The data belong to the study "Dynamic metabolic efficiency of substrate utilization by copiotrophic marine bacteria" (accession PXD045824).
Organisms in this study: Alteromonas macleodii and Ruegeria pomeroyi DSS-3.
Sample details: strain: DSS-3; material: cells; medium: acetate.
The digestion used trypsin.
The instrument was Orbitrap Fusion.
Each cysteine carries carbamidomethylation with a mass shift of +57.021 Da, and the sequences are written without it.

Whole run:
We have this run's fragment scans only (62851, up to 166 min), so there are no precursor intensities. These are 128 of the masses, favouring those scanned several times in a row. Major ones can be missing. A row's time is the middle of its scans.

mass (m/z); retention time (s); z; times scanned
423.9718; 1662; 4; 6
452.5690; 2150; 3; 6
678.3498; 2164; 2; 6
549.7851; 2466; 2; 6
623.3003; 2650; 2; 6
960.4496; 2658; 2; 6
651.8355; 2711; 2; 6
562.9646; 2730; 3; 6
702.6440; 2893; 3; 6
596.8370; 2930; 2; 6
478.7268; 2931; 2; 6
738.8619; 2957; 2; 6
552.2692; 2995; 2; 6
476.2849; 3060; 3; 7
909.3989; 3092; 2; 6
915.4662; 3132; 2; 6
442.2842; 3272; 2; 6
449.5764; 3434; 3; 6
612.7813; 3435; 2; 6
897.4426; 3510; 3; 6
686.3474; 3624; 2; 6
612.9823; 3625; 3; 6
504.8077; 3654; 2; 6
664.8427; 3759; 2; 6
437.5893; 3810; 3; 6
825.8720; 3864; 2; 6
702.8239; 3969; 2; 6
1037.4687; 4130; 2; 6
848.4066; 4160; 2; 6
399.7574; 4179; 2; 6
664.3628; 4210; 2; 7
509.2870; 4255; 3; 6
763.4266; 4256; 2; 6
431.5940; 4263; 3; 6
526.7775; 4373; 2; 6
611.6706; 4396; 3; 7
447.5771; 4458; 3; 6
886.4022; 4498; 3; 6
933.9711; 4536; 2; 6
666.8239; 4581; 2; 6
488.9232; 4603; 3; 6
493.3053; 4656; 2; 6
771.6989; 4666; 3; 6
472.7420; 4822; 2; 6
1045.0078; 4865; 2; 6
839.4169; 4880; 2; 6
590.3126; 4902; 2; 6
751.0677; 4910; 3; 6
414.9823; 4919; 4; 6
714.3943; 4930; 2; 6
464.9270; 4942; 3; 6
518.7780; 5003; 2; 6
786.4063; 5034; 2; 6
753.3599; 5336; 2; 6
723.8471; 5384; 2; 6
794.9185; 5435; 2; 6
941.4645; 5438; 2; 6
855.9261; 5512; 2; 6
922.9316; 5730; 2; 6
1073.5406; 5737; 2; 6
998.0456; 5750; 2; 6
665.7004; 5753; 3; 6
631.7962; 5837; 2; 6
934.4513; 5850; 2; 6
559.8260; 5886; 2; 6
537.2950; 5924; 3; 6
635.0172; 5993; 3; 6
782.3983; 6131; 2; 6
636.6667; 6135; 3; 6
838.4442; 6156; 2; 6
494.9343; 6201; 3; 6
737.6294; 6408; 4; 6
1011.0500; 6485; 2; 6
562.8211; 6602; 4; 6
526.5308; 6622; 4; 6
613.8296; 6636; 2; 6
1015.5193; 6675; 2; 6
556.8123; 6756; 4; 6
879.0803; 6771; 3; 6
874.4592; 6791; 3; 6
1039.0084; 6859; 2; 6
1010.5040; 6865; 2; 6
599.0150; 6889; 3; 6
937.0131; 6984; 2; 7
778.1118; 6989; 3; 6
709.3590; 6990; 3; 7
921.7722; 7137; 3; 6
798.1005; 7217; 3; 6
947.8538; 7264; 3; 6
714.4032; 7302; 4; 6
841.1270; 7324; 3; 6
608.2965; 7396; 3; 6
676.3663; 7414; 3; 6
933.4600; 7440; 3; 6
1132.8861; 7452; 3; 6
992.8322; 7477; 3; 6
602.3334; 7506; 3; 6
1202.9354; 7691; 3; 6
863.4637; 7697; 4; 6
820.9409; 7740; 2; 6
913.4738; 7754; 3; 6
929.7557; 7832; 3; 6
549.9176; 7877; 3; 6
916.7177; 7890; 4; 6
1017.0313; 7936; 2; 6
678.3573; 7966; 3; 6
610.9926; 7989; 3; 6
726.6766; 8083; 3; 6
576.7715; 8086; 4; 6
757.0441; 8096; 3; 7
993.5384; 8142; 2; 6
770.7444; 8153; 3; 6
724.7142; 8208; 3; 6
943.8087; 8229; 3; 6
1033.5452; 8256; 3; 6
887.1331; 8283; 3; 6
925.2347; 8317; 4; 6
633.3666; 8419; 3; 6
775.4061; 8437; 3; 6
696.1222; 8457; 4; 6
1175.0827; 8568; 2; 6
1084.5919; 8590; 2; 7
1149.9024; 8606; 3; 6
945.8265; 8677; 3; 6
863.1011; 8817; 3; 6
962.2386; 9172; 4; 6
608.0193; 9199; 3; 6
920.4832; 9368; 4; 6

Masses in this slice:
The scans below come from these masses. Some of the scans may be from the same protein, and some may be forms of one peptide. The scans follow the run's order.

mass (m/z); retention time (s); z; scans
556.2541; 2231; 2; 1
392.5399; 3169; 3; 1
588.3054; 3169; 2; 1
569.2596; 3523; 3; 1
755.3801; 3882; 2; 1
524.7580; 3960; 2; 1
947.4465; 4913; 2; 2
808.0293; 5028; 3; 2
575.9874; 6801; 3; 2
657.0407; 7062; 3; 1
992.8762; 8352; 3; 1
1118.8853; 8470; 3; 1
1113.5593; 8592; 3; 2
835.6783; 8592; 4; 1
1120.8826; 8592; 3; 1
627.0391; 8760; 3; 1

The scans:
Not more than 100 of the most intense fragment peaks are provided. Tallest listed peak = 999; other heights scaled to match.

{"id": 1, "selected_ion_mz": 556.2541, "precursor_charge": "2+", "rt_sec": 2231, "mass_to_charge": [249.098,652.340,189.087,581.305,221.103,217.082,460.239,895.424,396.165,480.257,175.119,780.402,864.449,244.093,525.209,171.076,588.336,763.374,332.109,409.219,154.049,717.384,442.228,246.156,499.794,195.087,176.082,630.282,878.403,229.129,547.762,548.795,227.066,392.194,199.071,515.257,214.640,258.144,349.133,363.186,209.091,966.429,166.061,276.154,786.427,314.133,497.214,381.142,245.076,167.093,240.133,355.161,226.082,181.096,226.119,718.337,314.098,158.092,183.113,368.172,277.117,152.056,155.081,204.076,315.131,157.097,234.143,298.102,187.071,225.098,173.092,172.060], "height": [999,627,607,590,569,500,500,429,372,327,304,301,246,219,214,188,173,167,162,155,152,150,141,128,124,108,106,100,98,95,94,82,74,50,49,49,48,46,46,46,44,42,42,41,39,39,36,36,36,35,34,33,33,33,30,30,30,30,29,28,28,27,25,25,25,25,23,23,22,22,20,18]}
Top hit: SEDQATAYAR - 99%
Source protein: Transcriptional regulator, AraC family (SPOA0426, Q5LKF5)
Assigned peaks: 155.081 internal AT-H2O; 158.092 y1-NH3; 173.092 internal AT; 175.119 y1; 189.087 a2; 199.071 b2-H2O; 217.082 b2; 227.066 internal ED-H2O; 229.129 y2-NH3; 244.093 internal DQ; 245.076 internal ED; 246.156 y2; 314.098 b3-H2O; 315.131 internal DQA; 332.109 b3; 392.194 y3-NH3; 409.219 y3; 480.257 y4; 581.305 y5; 652.340 y6; 763.374 y7-NH3; 780.402 y7; 878.403 y8-NH3; 895.424 y8

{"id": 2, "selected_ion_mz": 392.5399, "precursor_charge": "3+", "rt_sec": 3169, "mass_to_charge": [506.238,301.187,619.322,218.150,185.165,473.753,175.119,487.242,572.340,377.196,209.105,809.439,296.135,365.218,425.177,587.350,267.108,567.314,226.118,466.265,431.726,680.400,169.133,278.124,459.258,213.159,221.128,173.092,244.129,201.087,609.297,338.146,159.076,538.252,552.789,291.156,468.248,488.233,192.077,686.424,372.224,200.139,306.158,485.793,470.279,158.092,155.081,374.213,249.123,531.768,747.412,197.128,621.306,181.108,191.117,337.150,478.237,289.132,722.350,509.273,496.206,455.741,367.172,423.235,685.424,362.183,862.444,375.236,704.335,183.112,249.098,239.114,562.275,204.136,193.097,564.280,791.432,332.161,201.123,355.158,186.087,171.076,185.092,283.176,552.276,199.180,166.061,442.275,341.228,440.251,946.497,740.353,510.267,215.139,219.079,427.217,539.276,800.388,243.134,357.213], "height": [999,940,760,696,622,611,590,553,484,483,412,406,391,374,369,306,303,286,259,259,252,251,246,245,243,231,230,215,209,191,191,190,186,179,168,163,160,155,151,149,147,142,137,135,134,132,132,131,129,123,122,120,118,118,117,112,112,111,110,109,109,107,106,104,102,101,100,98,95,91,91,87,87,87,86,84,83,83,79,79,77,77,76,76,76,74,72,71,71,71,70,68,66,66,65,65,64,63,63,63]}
Top hit: ASAHELTTFAK - 99%
Source protein: DNA repair protein RadA (radA, Q5LQ22)
Assigned peaks: 159.076 b2; 183.112 y3++; 200.139 y2-H2O; 201.123 y2-NH3; 218.150 y2; 278.124 internal SAH-H2O; 296.135 internal SAH; 338.146 internal AHE; 365.218 y3; 367.172 b4; 425.177 internal SAHE; 466.265 y4; 473.753 y8++; 509.273 y9++; 552.789 y10++; 567.314 y5; 609.297 b6; 680.400 y6; 791.432 y7-H2O; 809.439 y7; 946.497 y8
Apparently also in the isolation window: VLISAPGK [z=2] - 213.159 b2; 301.187 y3; 372.224 y4; 459.258 y5; 572.340 y6; 685.424 y7

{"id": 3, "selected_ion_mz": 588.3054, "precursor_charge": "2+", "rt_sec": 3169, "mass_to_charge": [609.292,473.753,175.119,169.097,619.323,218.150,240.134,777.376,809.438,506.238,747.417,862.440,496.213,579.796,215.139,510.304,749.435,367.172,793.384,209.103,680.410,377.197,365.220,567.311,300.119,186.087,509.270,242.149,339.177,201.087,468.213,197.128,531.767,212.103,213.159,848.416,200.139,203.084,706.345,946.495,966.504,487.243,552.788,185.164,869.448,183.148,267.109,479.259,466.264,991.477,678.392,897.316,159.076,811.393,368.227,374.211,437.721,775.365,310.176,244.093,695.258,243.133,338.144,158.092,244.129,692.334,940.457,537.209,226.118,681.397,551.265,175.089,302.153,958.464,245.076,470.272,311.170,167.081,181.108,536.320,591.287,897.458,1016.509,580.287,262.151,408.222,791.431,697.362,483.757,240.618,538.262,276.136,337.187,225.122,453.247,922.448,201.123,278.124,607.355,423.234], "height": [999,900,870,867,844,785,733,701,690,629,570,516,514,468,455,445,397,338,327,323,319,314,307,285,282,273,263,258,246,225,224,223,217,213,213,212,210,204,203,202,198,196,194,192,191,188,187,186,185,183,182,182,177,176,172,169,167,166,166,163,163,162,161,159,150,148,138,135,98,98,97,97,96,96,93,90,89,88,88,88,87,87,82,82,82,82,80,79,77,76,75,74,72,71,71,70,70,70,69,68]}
Same neutral mass as scan 2, in a different charge state and at about the same time. The peaks in common include that scan's y3, y4, y5, y7, y8, y8++, y9++ and y10++.
Top hit: ASAHELTTFAK - 99%
Source protein: DNA repair protein RadA (radA, Q5LQ22)
Assigned peaks: 159.076 b2; 200.139 y2-H2O; 201.123 y2-NH3; 212.103 b3-H2O; 218.150 y2; 338.144 internal AHE; 339.177 a4; 365.220 y3; 367.172 b4; 466.264 y4; 473.753 y8++; 496.213 b5; 509.270 y9++; 552.788 y10++; 567.311 y5; 579.796 parent-NH3++; 591.287 b6-H2O; 609.292 b6; 692.334 b7-H2O; 791.431 y7-H2O; 793.384 b8-H2O; 809.438 y7; 811.393 b8; 940.457 b9-H2O; 946.495 y8; 958.464 b9

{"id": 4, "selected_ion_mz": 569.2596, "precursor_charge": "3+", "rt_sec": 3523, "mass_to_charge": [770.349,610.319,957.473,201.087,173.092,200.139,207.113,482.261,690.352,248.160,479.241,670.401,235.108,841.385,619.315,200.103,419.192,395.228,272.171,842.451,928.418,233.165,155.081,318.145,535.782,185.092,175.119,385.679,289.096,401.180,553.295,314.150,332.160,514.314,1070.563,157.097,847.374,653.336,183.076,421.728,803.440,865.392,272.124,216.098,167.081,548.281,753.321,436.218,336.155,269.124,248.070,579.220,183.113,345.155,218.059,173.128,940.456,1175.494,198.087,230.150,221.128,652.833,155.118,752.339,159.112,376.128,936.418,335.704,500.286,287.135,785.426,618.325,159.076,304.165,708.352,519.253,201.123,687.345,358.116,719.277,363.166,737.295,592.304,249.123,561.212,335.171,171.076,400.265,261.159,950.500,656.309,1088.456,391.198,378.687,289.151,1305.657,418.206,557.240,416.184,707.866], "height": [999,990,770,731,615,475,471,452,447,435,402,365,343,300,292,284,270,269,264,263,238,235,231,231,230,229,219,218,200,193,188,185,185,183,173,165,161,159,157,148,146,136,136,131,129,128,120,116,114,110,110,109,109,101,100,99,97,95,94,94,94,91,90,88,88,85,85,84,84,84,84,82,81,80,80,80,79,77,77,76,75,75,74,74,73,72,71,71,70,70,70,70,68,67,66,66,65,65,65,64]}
Top hit: AKPSFSCSACGASFTK - 99%
Source protein: DNA repair protein RadA (radA, Q5LQ22)
Assigned peaks: 183.113 b2-NH3; 198.087 internal GAS-H2O; 200.139 b2; 216.098 internal GAS; 230.150 y2-H2O; 248.160 y2; 289.096 internal ACG; 314.150 internal PSF-H2O; 318.145 internal SFT-H2O; 332.160 internal PSF; 336.155 internal SFT; 363.166 internal GASF; 376.128 internal SACG; 385.679 y7++; 395.228 y3; 419.192 internal PSFS; 482.261 y4; 553.295 y5; 579.220 internal PSFSC; 592.304 y6-H2O; 610.319 y6; 618.325 b6; 752.339 y7-H2O; 753.321 y7-NH3; 770.349 y7; 841.385 y8; 847.374 b8-H2O; 865.392 b8; 928.418 y9; 936.418 b9; 1088.456 y10
Apparently also in the isolation window: AEAQSFINGDGVNKPR [z=3] - 175.119 y1; 201.087 b2; 272.124 b3; 272.171 y2; 400.265 y3; 670.401 y6; 785.426 y7; 842.451 y8

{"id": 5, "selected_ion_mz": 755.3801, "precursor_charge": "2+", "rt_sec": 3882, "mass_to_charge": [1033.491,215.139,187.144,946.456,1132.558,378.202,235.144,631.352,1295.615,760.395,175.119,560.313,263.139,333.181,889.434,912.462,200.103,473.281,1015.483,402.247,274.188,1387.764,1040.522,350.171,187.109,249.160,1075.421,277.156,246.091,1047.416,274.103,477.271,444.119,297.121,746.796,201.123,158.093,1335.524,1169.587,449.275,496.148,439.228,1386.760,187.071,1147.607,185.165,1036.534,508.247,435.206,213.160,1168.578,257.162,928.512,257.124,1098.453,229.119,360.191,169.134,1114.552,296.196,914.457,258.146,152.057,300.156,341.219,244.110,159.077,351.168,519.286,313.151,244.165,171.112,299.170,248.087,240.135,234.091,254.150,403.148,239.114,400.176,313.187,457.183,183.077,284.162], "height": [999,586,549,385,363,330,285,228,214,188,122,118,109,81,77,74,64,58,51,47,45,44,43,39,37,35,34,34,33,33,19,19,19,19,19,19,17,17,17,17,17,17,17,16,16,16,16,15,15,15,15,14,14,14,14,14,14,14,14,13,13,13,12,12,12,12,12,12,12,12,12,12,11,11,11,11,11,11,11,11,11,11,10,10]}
Top hit: TLYVSGEEASAQVR - 99%
Source protein: DNA repair protein RadA (radA, Q5LQ22)
Assigned peaks: 158.093 y1-NH3; 159.077 internal AS; 175.119 y1; 187.071 internal GE; 187.109 internal VS; 187.144 a2; 200.103 internal AQ; 215.139 b2; 235.144 internal YV-CO; 249.160 internal LY-CO; 257.162 y2-NH3; 263.139 internal YV; 274.103 internal SGE; 274.188 y2; 277.156 internal LY; 299.170 internal AQV; 350.171 internal YVS; 360.191 b3-H2O; 378.202 b3; 402.247 y3; 403.148 internal SGEE; 449.275 a4; 473.281 y4; 477.271 b4; 508.247 y10-H2O++; 560.313 y5; 631.352 y6; 760.395 y7; 889.434 y8; 946.456 y9; 1015.483 y10-H2O; 1033.491 y10; 1114.552 y11-H2O; 1132.558 y11; 1295.615 y12

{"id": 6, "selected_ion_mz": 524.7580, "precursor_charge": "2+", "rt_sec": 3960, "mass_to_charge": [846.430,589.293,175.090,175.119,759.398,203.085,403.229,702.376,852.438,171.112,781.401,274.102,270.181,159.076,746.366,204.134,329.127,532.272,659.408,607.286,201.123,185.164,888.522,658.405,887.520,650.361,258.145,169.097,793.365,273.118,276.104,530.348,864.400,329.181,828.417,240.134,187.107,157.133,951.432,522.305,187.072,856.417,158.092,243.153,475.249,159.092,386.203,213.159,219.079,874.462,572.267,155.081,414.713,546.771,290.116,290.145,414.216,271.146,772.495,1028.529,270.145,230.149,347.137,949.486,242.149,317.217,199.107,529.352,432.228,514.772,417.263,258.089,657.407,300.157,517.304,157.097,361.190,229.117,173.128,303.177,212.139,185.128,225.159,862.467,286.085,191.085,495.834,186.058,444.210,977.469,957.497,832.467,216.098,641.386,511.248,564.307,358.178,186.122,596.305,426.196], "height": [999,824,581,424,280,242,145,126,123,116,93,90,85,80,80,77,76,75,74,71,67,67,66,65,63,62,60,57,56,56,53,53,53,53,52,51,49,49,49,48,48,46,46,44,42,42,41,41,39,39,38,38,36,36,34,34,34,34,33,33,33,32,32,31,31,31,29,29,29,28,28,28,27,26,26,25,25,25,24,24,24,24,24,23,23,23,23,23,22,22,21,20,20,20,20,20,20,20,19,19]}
Top hit: AMSGIGELDR - 99%
Source protein: DNA repair protein RadA (radA, Q5LQ22)
Assigned peaks: 158.092 y1-NH3; 159.076 internal GE-CO; 171.112 internal GI; 175.090 a2; 175.119 y1; 187.072 internal GE; 191.085 internal MS-CO; 201.123 internal LD-CO; 203.085 b2; 219.079 internal MS; 229.117 internal LD; 240.134 internal SGI-H2O; 258.145 internal SGI; 273.118 y2-NH3; 290.116 b3; 290.145 y2; 300.157 internal IGE; 329.127 b4-H2O; 347.137 b4; 386.203 y3-NH3; 403.229 y3; 414.713 y8-H2O++; 532.272 y4; 572.267 y5-NH3; 589.293 y5; 702.376 y6; 759.398 y7; 828.417 y8-H2O; 846.430 y8; 977.469 y9

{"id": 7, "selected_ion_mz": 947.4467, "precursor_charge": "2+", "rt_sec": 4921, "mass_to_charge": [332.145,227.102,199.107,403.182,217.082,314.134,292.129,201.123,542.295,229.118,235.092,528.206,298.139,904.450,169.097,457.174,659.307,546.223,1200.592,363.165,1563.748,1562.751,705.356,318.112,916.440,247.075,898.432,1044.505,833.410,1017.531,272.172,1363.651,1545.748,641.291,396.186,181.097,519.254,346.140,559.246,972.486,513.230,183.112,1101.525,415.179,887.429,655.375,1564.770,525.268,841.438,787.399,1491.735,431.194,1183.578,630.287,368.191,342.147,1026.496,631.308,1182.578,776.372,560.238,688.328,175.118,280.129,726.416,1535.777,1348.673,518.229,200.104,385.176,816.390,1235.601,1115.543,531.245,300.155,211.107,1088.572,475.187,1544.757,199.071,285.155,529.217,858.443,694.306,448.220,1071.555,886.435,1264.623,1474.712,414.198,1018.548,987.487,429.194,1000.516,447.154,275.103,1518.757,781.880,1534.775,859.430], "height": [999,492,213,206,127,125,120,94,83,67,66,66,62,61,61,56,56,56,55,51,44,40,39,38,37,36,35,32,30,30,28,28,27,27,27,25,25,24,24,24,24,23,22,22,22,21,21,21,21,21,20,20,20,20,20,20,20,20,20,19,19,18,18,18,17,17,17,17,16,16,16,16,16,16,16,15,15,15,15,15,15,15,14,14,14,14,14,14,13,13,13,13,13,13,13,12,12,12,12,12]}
Top hit: EVMDALKEQGVYQAPES - 99%
Source protein: Cytochrome c-type biogenesis protein CcmE 1 (ccmE1, Q5LS91)
Assigned peaks: 169.097 internal AP; 199.107 internal PE-CO; 200.104 internal QA; 201.123 a2; 211.107 b2-H2O; 217.082 y2-H2O; 227.102 internal PE; 229.118 b2; 235.092 y2; 247.075 internal MD; 280.129 internal APE-H2O; 285.155 internal QGV; 292.129 internal YQ; 298.139 internal APE; 300.155 internal DAL; 314.134 y3-H2O; 318.112 internal MDA; 332.145 y3; 342.147 b3-H2O; 346.140 internal VMD; 363.165 internal YQA; 385.176 y4-H2O; 403.182 y4; 414.198 internal EQGV; 431.194 internal MDAL; 448.220 internal QGVY; 457.174 b4-H2O; 475.187 b4; 513.230 y5-H2O; 518.229 a5; 531.245 y5; 546.223 b5; 631.308 a6; 641.291 b6-H2O; 659.307 b6; 694.306 y6; 781.880 b14++; 787.399 b7; 898.432 b8-H2O; 916.440 b8; 1026.496 b9-H2O; 1044.505 b9; 1101.525 b10; 1182.578 b11-H2O; 1183.578 b11-H2O iso1; 1200.592 b11; 1235.601 y11; 1348.673 y12; 1363.651 b12; 1562.751 b14; 1563.748 b14 iso1

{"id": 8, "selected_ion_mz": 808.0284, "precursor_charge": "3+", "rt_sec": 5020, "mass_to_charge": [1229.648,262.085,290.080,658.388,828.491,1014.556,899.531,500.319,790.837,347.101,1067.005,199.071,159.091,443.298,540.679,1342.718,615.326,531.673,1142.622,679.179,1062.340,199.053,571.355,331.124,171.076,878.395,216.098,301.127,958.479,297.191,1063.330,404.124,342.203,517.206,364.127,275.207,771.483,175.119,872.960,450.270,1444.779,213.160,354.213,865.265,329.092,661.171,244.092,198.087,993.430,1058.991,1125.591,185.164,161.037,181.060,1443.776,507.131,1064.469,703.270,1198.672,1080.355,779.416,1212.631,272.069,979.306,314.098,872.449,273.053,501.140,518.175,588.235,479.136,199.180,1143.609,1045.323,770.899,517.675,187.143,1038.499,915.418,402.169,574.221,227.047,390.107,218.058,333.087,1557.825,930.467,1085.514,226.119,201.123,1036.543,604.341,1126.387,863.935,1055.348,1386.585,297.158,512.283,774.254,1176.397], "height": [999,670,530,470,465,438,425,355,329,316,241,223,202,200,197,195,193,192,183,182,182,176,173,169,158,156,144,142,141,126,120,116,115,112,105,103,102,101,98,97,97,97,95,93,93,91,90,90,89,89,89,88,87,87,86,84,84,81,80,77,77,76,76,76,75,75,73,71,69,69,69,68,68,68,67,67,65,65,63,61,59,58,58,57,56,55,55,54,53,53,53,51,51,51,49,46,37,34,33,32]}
Top hit: CEGCGDWNTISQDAGLSAGPAKK - 99%
Source protein: DNA repair protein RadA (radA, Q5LQ22)
Assigned peaks: 159.091 Imm-W; 198.087 internal NT-H2O; 201.123 internal IS; 216.098 internal NT; 218.058 internal GC; 226.119 internal AGP; 244.092 internal QD; 262.085 a2; 272.069 b2-H2O; 275.207 y2; 290.080 b2; 297.158 internal AGPA; 297.191 internal PAK; 301.127 internal WN; 329.092 b3-H2O; 331.124 internal SQD; 333.087 internal CGD; 347.101 b3; 354.213 internal GPAK; 390.107 internal GCGD; 404.124 internal EGCG; 443.298 y4; 450.270 y10++; 479.136 a4; 500.319 y5; 507.131 b4; 517.206 internal DWNT; 571.355 y6; 615.326 y13++; 658.388 y7; 661.171 b6-H2O; 679.179 b6; 770.899 y16-NH3++; 779.416 y16++; 828.491 y9; 863.935 y17-NH3++; 865.265 b7; 872.449 y17++; 899.531 y10; 958.479 y19++; 979.306 b8; 1014.556 y11; 1038.499 y20++; 1062.340 b9-H2O; 1063.330 b9-NH3; 1067.005 y21++; 1080.355 b9; 1125.591 y12-NH3; 1142.622 y12; 1176.397 b10-NH3; 1212.631 y13-NH3; 1229.648 y13; 1342.718 y14; 1443.776 y15; 1444.779 y15 iso1; 1557.825 y16

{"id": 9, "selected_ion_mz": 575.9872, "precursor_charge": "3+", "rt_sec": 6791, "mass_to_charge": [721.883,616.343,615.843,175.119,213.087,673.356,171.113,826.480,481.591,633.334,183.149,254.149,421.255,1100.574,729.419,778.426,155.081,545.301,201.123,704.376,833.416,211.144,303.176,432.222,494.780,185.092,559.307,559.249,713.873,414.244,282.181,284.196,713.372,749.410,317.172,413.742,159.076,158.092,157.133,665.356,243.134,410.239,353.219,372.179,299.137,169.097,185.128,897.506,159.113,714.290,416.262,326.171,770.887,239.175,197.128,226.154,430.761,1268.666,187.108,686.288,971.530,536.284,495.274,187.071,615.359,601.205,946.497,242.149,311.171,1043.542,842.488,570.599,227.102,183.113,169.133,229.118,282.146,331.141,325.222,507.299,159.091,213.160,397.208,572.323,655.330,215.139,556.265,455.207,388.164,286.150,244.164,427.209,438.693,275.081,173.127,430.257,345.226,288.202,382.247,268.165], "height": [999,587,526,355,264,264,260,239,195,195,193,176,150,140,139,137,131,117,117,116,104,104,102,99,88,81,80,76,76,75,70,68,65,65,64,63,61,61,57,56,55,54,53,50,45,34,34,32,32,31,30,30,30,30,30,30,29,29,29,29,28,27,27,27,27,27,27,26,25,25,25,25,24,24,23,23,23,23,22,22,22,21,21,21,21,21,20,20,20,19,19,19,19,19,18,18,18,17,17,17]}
Top hit: ASLPGVVGPLEAPDFVR as its M+2 isotope - 99%
Source protein: Transcriptional regulator, AraC family (SPOA0426, Q5LKF5)
Assigned peaks: 158.092 y1-NH3; 159.076 b2; 175.119 y1; 244.164 a3; 254.149 b3-H2O; 317.172 y5++; 421.255 y3; 507.299 b6-H2O; 536.284 y4; 633.334 y5; 704.376 y6; 833.416 y7; 946.497 y8; 1043.542 y9; 1100.574 y10

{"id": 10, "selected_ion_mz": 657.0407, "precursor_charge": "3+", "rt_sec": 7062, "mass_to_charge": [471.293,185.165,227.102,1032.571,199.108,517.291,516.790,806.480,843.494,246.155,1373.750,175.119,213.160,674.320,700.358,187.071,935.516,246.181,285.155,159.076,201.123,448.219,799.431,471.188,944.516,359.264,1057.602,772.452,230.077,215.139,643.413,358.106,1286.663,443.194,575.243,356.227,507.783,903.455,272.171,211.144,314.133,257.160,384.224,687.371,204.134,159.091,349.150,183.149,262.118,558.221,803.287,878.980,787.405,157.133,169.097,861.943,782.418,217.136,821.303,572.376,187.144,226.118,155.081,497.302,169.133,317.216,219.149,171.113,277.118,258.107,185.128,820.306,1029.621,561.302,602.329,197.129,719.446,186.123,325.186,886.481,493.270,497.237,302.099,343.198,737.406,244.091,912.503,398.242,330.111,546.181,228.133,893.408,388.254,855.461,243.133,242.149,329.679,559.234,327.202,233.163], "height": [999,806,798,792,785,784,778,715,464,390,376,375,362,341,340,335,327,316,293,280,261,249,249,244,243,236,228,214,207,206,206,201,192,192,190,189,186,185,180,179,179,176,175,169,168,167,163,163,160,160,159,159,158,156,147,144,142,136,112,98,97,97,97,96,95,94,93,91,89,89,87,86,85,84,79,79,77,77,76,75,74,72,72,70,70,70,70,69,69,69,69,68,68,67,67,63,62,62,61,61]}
Top hit: unknown

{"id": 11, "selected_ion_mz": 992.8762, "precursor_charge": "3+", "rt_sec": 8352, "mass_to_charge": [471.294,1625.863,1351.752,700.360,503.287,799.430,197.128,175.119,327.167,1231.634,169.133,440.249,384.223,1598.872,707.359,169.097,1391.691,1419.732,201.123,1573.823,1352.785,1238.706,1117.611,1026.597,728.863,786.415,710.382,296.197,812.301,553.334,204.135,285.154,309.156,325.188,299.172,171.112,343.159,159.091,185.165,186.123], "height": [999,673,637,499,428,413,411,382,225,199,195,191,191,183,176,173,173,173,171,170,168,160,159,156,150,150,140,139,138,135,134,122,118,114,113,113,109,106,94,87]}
Top hit: AMSGIGELDRVLGGGLVPASAILVGGDPGIGK - 60%
Source protein: DNA repair protein RadA (radA, Q5LQ22), if the peptide is right
Assigned peaks: 186.123 y2-H2O; 204.135 y2; 285.154 internal LGGG; 325.188 internal PGIG; 327.167 internal PASA; 440.249 internal PASAI; 471.294 y5; 553.334 internal PASAIL; 700.360 y8; 707.359 b15++; 799.430 y9; 1351.752 y15; 1625.863 b17

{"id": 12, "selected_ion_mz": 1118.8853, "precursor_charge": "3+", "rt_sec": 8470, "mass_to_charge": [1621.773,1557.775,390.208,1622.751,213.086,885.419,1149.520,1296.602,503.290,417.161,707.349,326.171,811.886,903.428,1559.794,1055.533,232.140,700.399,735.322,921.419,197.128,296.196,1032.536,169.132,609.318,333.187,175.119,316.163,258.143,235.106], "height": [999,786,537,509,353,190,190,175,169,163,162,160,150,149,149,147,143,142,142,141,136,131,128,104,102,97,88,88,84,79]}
Top hit: FSVTDGGASVPVVFTGVLPDLFAENQGM[Oxidation]IGTGR - 90%
Source protein: Cytochrome c-type biogenesis protein CcmE 1 (ccmE1, Q5LS91)
Assigned peaks: 169.132 internal VP-CO; 175.119 y1; 197.128 internal VP; 213.086 internal PD; 232.140 y2; 235.106 b2; 258.143 internal ASV; 296.196 internal VPV; 316.163 b3-H2O; 326.171 internal LPD; 333.187 y3; 390.208 y4; 503.290 y5; 707.349 y7; 735.322 b8; 903.428 b10-H2O; 921.419 b10; 1149.520 y11; 1296.602 y12; 1621.773 y15

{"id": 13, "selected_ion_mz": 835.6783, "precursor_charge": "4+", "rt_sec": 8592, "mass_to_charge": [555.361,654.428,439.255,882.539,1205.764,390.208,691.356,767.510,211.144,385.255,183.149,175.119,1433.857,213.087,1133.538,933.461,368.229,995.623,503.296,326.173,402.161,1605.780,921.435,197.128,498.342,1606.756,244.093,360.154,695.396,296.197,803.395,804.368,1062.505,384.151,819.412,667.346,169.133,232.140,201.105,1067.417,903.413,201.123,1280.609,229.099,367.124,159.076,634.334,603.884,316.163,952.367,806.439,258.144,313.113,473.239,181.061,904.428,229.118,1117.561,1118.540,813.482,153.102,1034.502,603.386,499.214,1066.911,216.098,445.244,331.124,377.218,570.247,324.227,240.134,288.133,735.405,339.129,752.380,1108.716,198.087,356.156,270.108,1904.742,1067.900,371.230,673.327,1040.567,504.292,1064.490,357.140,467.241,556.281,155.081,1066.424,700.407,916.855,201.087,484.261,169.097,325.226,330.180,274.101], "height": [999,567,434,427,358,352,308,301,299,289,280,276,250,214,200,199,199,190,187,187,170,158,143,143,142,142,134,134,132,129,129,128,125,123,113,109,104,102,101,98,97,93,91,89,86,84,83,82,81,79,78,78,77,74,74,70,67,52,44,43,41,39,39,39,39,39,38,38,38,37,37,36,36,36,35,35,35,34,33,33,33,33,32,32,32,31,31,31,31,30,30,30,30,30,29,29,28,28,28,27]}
Top hit: FSVTDGGASVPVVFTGVLPDLFAENQGMIGTGR as its M+1 isotope - 90%
Source protein: Cytochrome c-type biogenesis protein CcmE 1 (ccmE1, Q5LS91)
Assigned peaks: 175.119 y1; 198.087 internal GAS-H2O; 216.098 internal GAS; 232.140 y2; 240.134 internal ASV-H2O; 258.144 internal ASV; 296.197 internal VPV; 316.163 b3-H2O; 326.173 internal LPD; 331.124 internal TDGG; 371.230 internal TGVL; 390.208 y4; 439.255 internal LPDL; 467.241 y9++; 473.239 internal PDLF; 503.296 y5; 634.334 y6; 691.356 y7; 803.395 y15++; 804.368 b9-H2O; 819.412 y8; 903.413 b10-H2O; 921.435 b10; 933.461 y9; 1062.505 y10; 1117.561 b12; 1133.538 y11; 1280.609 y12; 1605.780 y15

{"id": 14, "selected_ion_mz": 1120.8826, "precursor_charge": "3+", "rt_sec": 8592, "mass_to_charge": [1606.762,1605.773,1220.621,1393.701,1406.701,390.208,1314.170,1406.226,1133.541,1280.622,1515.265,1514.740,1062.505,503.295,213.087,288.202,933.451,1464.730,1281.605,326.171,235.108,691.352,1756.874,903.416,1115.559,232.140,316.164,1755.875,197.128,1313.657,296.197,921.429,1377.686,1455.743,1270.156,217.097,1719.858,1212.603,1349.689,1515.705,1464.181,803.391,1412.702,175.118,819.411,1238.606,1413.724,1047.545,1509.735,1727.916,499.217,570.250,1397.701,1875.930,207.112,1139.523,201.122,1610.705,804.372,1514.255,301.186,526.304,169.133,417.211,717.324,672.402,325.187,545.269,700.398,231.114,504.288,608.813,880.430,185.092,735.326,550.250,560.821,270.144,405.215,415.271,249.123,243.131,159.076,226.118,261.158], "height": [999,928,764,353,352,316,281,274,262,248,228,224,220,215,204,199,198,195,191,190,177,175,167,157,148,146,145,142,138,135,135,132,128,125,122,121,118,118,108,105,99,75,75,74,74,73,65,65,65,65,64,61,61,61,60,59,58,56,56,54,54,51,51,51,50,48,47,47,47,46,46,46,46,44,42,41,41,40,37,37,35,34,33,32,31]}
Top hit: unknown

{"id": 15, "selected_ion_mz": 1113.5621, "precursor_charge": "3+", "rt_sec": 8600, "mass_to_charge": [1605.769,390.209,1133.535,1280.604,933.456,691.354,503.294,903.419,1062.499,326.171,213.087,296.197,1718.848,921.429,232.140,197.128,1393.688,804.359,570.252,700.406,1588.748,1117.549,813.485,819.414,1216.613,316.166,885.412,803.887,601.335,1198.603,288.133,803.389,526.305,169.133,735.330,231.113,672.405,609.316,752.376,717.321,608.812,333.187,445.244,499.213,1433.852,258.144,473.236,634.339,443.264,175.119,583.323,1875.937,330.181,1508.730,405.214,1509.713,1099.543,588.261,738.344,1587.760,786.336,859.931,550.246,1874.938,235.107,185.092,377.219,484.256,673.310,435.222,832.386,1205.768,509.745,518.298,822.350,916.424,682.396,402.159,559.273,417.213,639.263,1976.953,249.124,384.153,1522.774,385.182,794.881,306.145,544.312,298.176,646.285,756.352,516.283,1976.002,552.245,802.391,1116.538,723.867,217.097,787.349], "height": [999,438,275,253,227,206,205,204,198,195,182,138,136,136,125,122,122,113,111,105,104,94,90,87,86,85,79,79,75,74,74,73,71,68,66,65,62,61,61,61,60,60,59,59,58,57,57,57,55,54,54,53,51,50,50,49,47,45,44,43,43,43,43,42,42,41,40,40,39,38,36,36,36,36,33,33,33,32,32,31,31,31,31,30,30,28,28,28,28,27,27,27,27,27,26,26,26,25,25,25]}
Relative to scan 12, this peptide measures about 15.97 Da lighter. Recurring here: scan 12's b2, b8, b10, y1, y2, y3, y4 and y5. Shifted by that mass: that scan's y11 to 1133.535, y12 to 1280.604, y15 to 1605.769.
Top hit: FSVTDGGASVPVVFTGVLPDLFAENQGMIGTGR - 99%
Source protein: Cytochrome c-type biogenesis protein CcmE 1 (ccmE1, Q5LS91)
Assigned peaks: 169.133 internal VP-CO; 175.119 y1; 185.092 internal PD-CO; 197.128 internal VP; 213.087 internal PD; 217.097 b2-H2O; 231.113 internal FT-H2O; 232.140 y2; 235.107 b2; 249.124 internal FT; 258.144 internal ASV; 288.133 internal FTG-H2O; 296.197 internal VPV; 306.145 internal FTG; 316.166 b3-H2O; 326.171 internal LPD; 333.187 y3; 390.209 y4; 405.214 internal VFTG; 417.213 b4-H2O; 435.222 b4; 443.264 internal PVVF; 473.236 internal PDLF; 503.294 y5; 544.312 internal PVVFT; 550.246 b5; 601.335 internal PVVFTG; 634.339 y6; 646.285 b7-H2O; 691.354 y7; 717.321 b8-H2O; 735.330 b8; 794.881 y15-NH3++; 802.391 y8-NH3; 803.389 y15++; 803.887 y15++ iso1; 804.359 b9-H2O; 819.414 y8; 859.931 y16++; 903.419 b10-H2O; 916.424 y9-NH3; 921.429 b10; 933.456 y9; 1062.499 y10; 1099.543 b12-H2O; 1117.549 b12; 1133.535 y11; 1198.603 b13-H2O; 1216.613 b13; 1280.604 y12; 1393.688 y13; 1508.730 y14; 1587.760 y15-H2O; 1588.748 y15-NH3; 1605.769 y15; 1718.848 y16; 1874.938 y18; 1875.937 y18 iso1; 1976.002 y19

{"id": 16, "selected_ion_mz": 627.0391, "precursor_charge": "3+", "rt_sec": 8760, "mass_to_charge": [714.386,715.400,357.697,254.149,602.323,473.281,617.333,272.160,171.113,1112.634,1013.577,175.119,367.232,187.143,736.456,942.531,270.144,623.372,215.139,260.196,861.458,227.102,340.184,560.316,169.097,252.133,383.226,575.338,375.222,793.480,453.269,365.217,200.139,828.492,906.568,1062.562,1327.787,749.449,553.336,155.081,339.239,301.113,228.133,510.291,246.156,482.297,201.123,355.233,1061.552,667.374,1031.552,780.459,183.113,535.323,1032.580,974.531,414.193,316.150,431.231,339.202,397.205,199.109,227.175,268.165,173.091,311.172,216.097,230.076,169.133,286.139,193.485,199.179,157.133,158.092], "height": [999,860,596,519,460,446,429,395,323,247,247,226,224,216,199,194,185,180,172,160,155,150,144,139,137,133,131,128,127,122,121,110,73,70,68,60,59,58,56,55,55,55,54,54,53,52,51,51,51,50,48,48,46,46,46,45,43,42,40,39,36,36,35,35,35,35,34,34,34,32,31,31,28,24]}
Top hit: AVTIPATIVANILEGAVAR - 99%
Source protein: Transcriptional regulator, AraC family (SPOA0426, Q5LKF5)
Assigned peaks: 155.081 internal AT-H2O; 158.092 y1-NH3; 169.097 internal PA; 171.113 b2; 173.091 internal AT; 175.119 y1; 183.113 internal VT-H2O; 187.143 internal TI-CO; 199.179 internal IL-CO; 200.139 internal NI-CO; 201.123 internal VT; 215.139 internal TI; 227.175 internal IL; 228.133 internal NI; 246.156 y2; 252.133 internal PAT-H2O; 254.149 b3-H2O; 270.144 internal PAT; 272.160 b3; 367.232 b4-H2O; 383.226 internal TIPA; 473.281 y5; 482.297 b5; 535.323 b6-H2O; 553.336 b6; 602.323 y6; 715.400 y7; 749.449 b8-H2O; 828.492 y8; 942.531 y9; 1013.577 y10; 1112.634 y11
Apparently also in the isolation window: VADNITAMSDGNLTVDLK [z=3] - 260.196 y2; 286.139 b3; 375.222 y3; 575.338 y5; 1061.552 y10

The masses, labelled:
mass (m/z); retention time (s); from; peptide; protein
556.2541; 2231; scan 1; SEDQATAYAR; Transcriptional regulator, AraC family (Q5LKF5)
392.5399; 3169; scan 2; ASAHELTTFAK; radA
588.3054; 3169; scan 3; ASAHELTTFAK; radA
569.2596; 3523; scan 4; AKPSFSCSACGASFTK; radA
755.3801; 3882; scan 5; TLYVSGEEASAQVR; radA
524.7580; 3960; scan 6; AMSGIGELDR; radA
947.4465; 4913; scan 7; EVMDALKEQGVYQAPES; ccmE1
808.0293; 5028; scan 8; CEGCGDWNTISQDAGLSAGPAKK; radA
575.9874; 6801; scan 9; ASLPGVVGPLEAPDFVR as its M+2 isotope; Transcriptional regulator, AraC family (Q5LKF5)
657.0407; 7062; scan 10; unassigned; -
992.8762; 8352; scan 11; AMSGIGELDRVLGGGLVPASAILVGGDPGIGK (uncertain); radA, if the peptide is right
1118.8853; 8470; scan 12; FSVTDGGASVPVVFTGVLPDLFAENQGM[Oxidation]IGTGR; ccmE1
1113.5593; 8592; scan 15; FSVTDGGASVPVVFTGVLPDLFAENQGMIGTGR; ccmE1
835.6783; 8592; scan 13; FSVTDGGASVPVVFTGVLPDLFAENQGMIGTGR as its M+1 isotope; ccmE1
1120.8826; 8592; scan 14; unassigned; -
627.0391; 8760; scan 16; AVTIPATIVANILEGAVAR; Transcriptional regulator, AraC family (Q5LKF5)

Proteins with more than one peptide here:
- Scans 1, 9 and 16: 3 peptides of Transcriptional regulator, AraC family (SPOA0426, Q5LKF5). These scans cover residues 2-20, 31-47 and 202-211 of its 331 residues.
- Scans 2, 3, 4, 5, 6 and 8: 5 peptides of DNA repair protein RadA (radA, Q5LQ22). These scans cover residues 2-17, 22-44, 69-78, 118-131 and 192-202 of its 453 residues. Scan 11 may belong here too.
- Scans 7, 12, 13 and 15: 2 peptides of Cytochrome c-type biogenesis protein CcmE 1 (ccmE1, Q5LS91). These scans cover residues 76-108 and 131-147 of its 147 residues.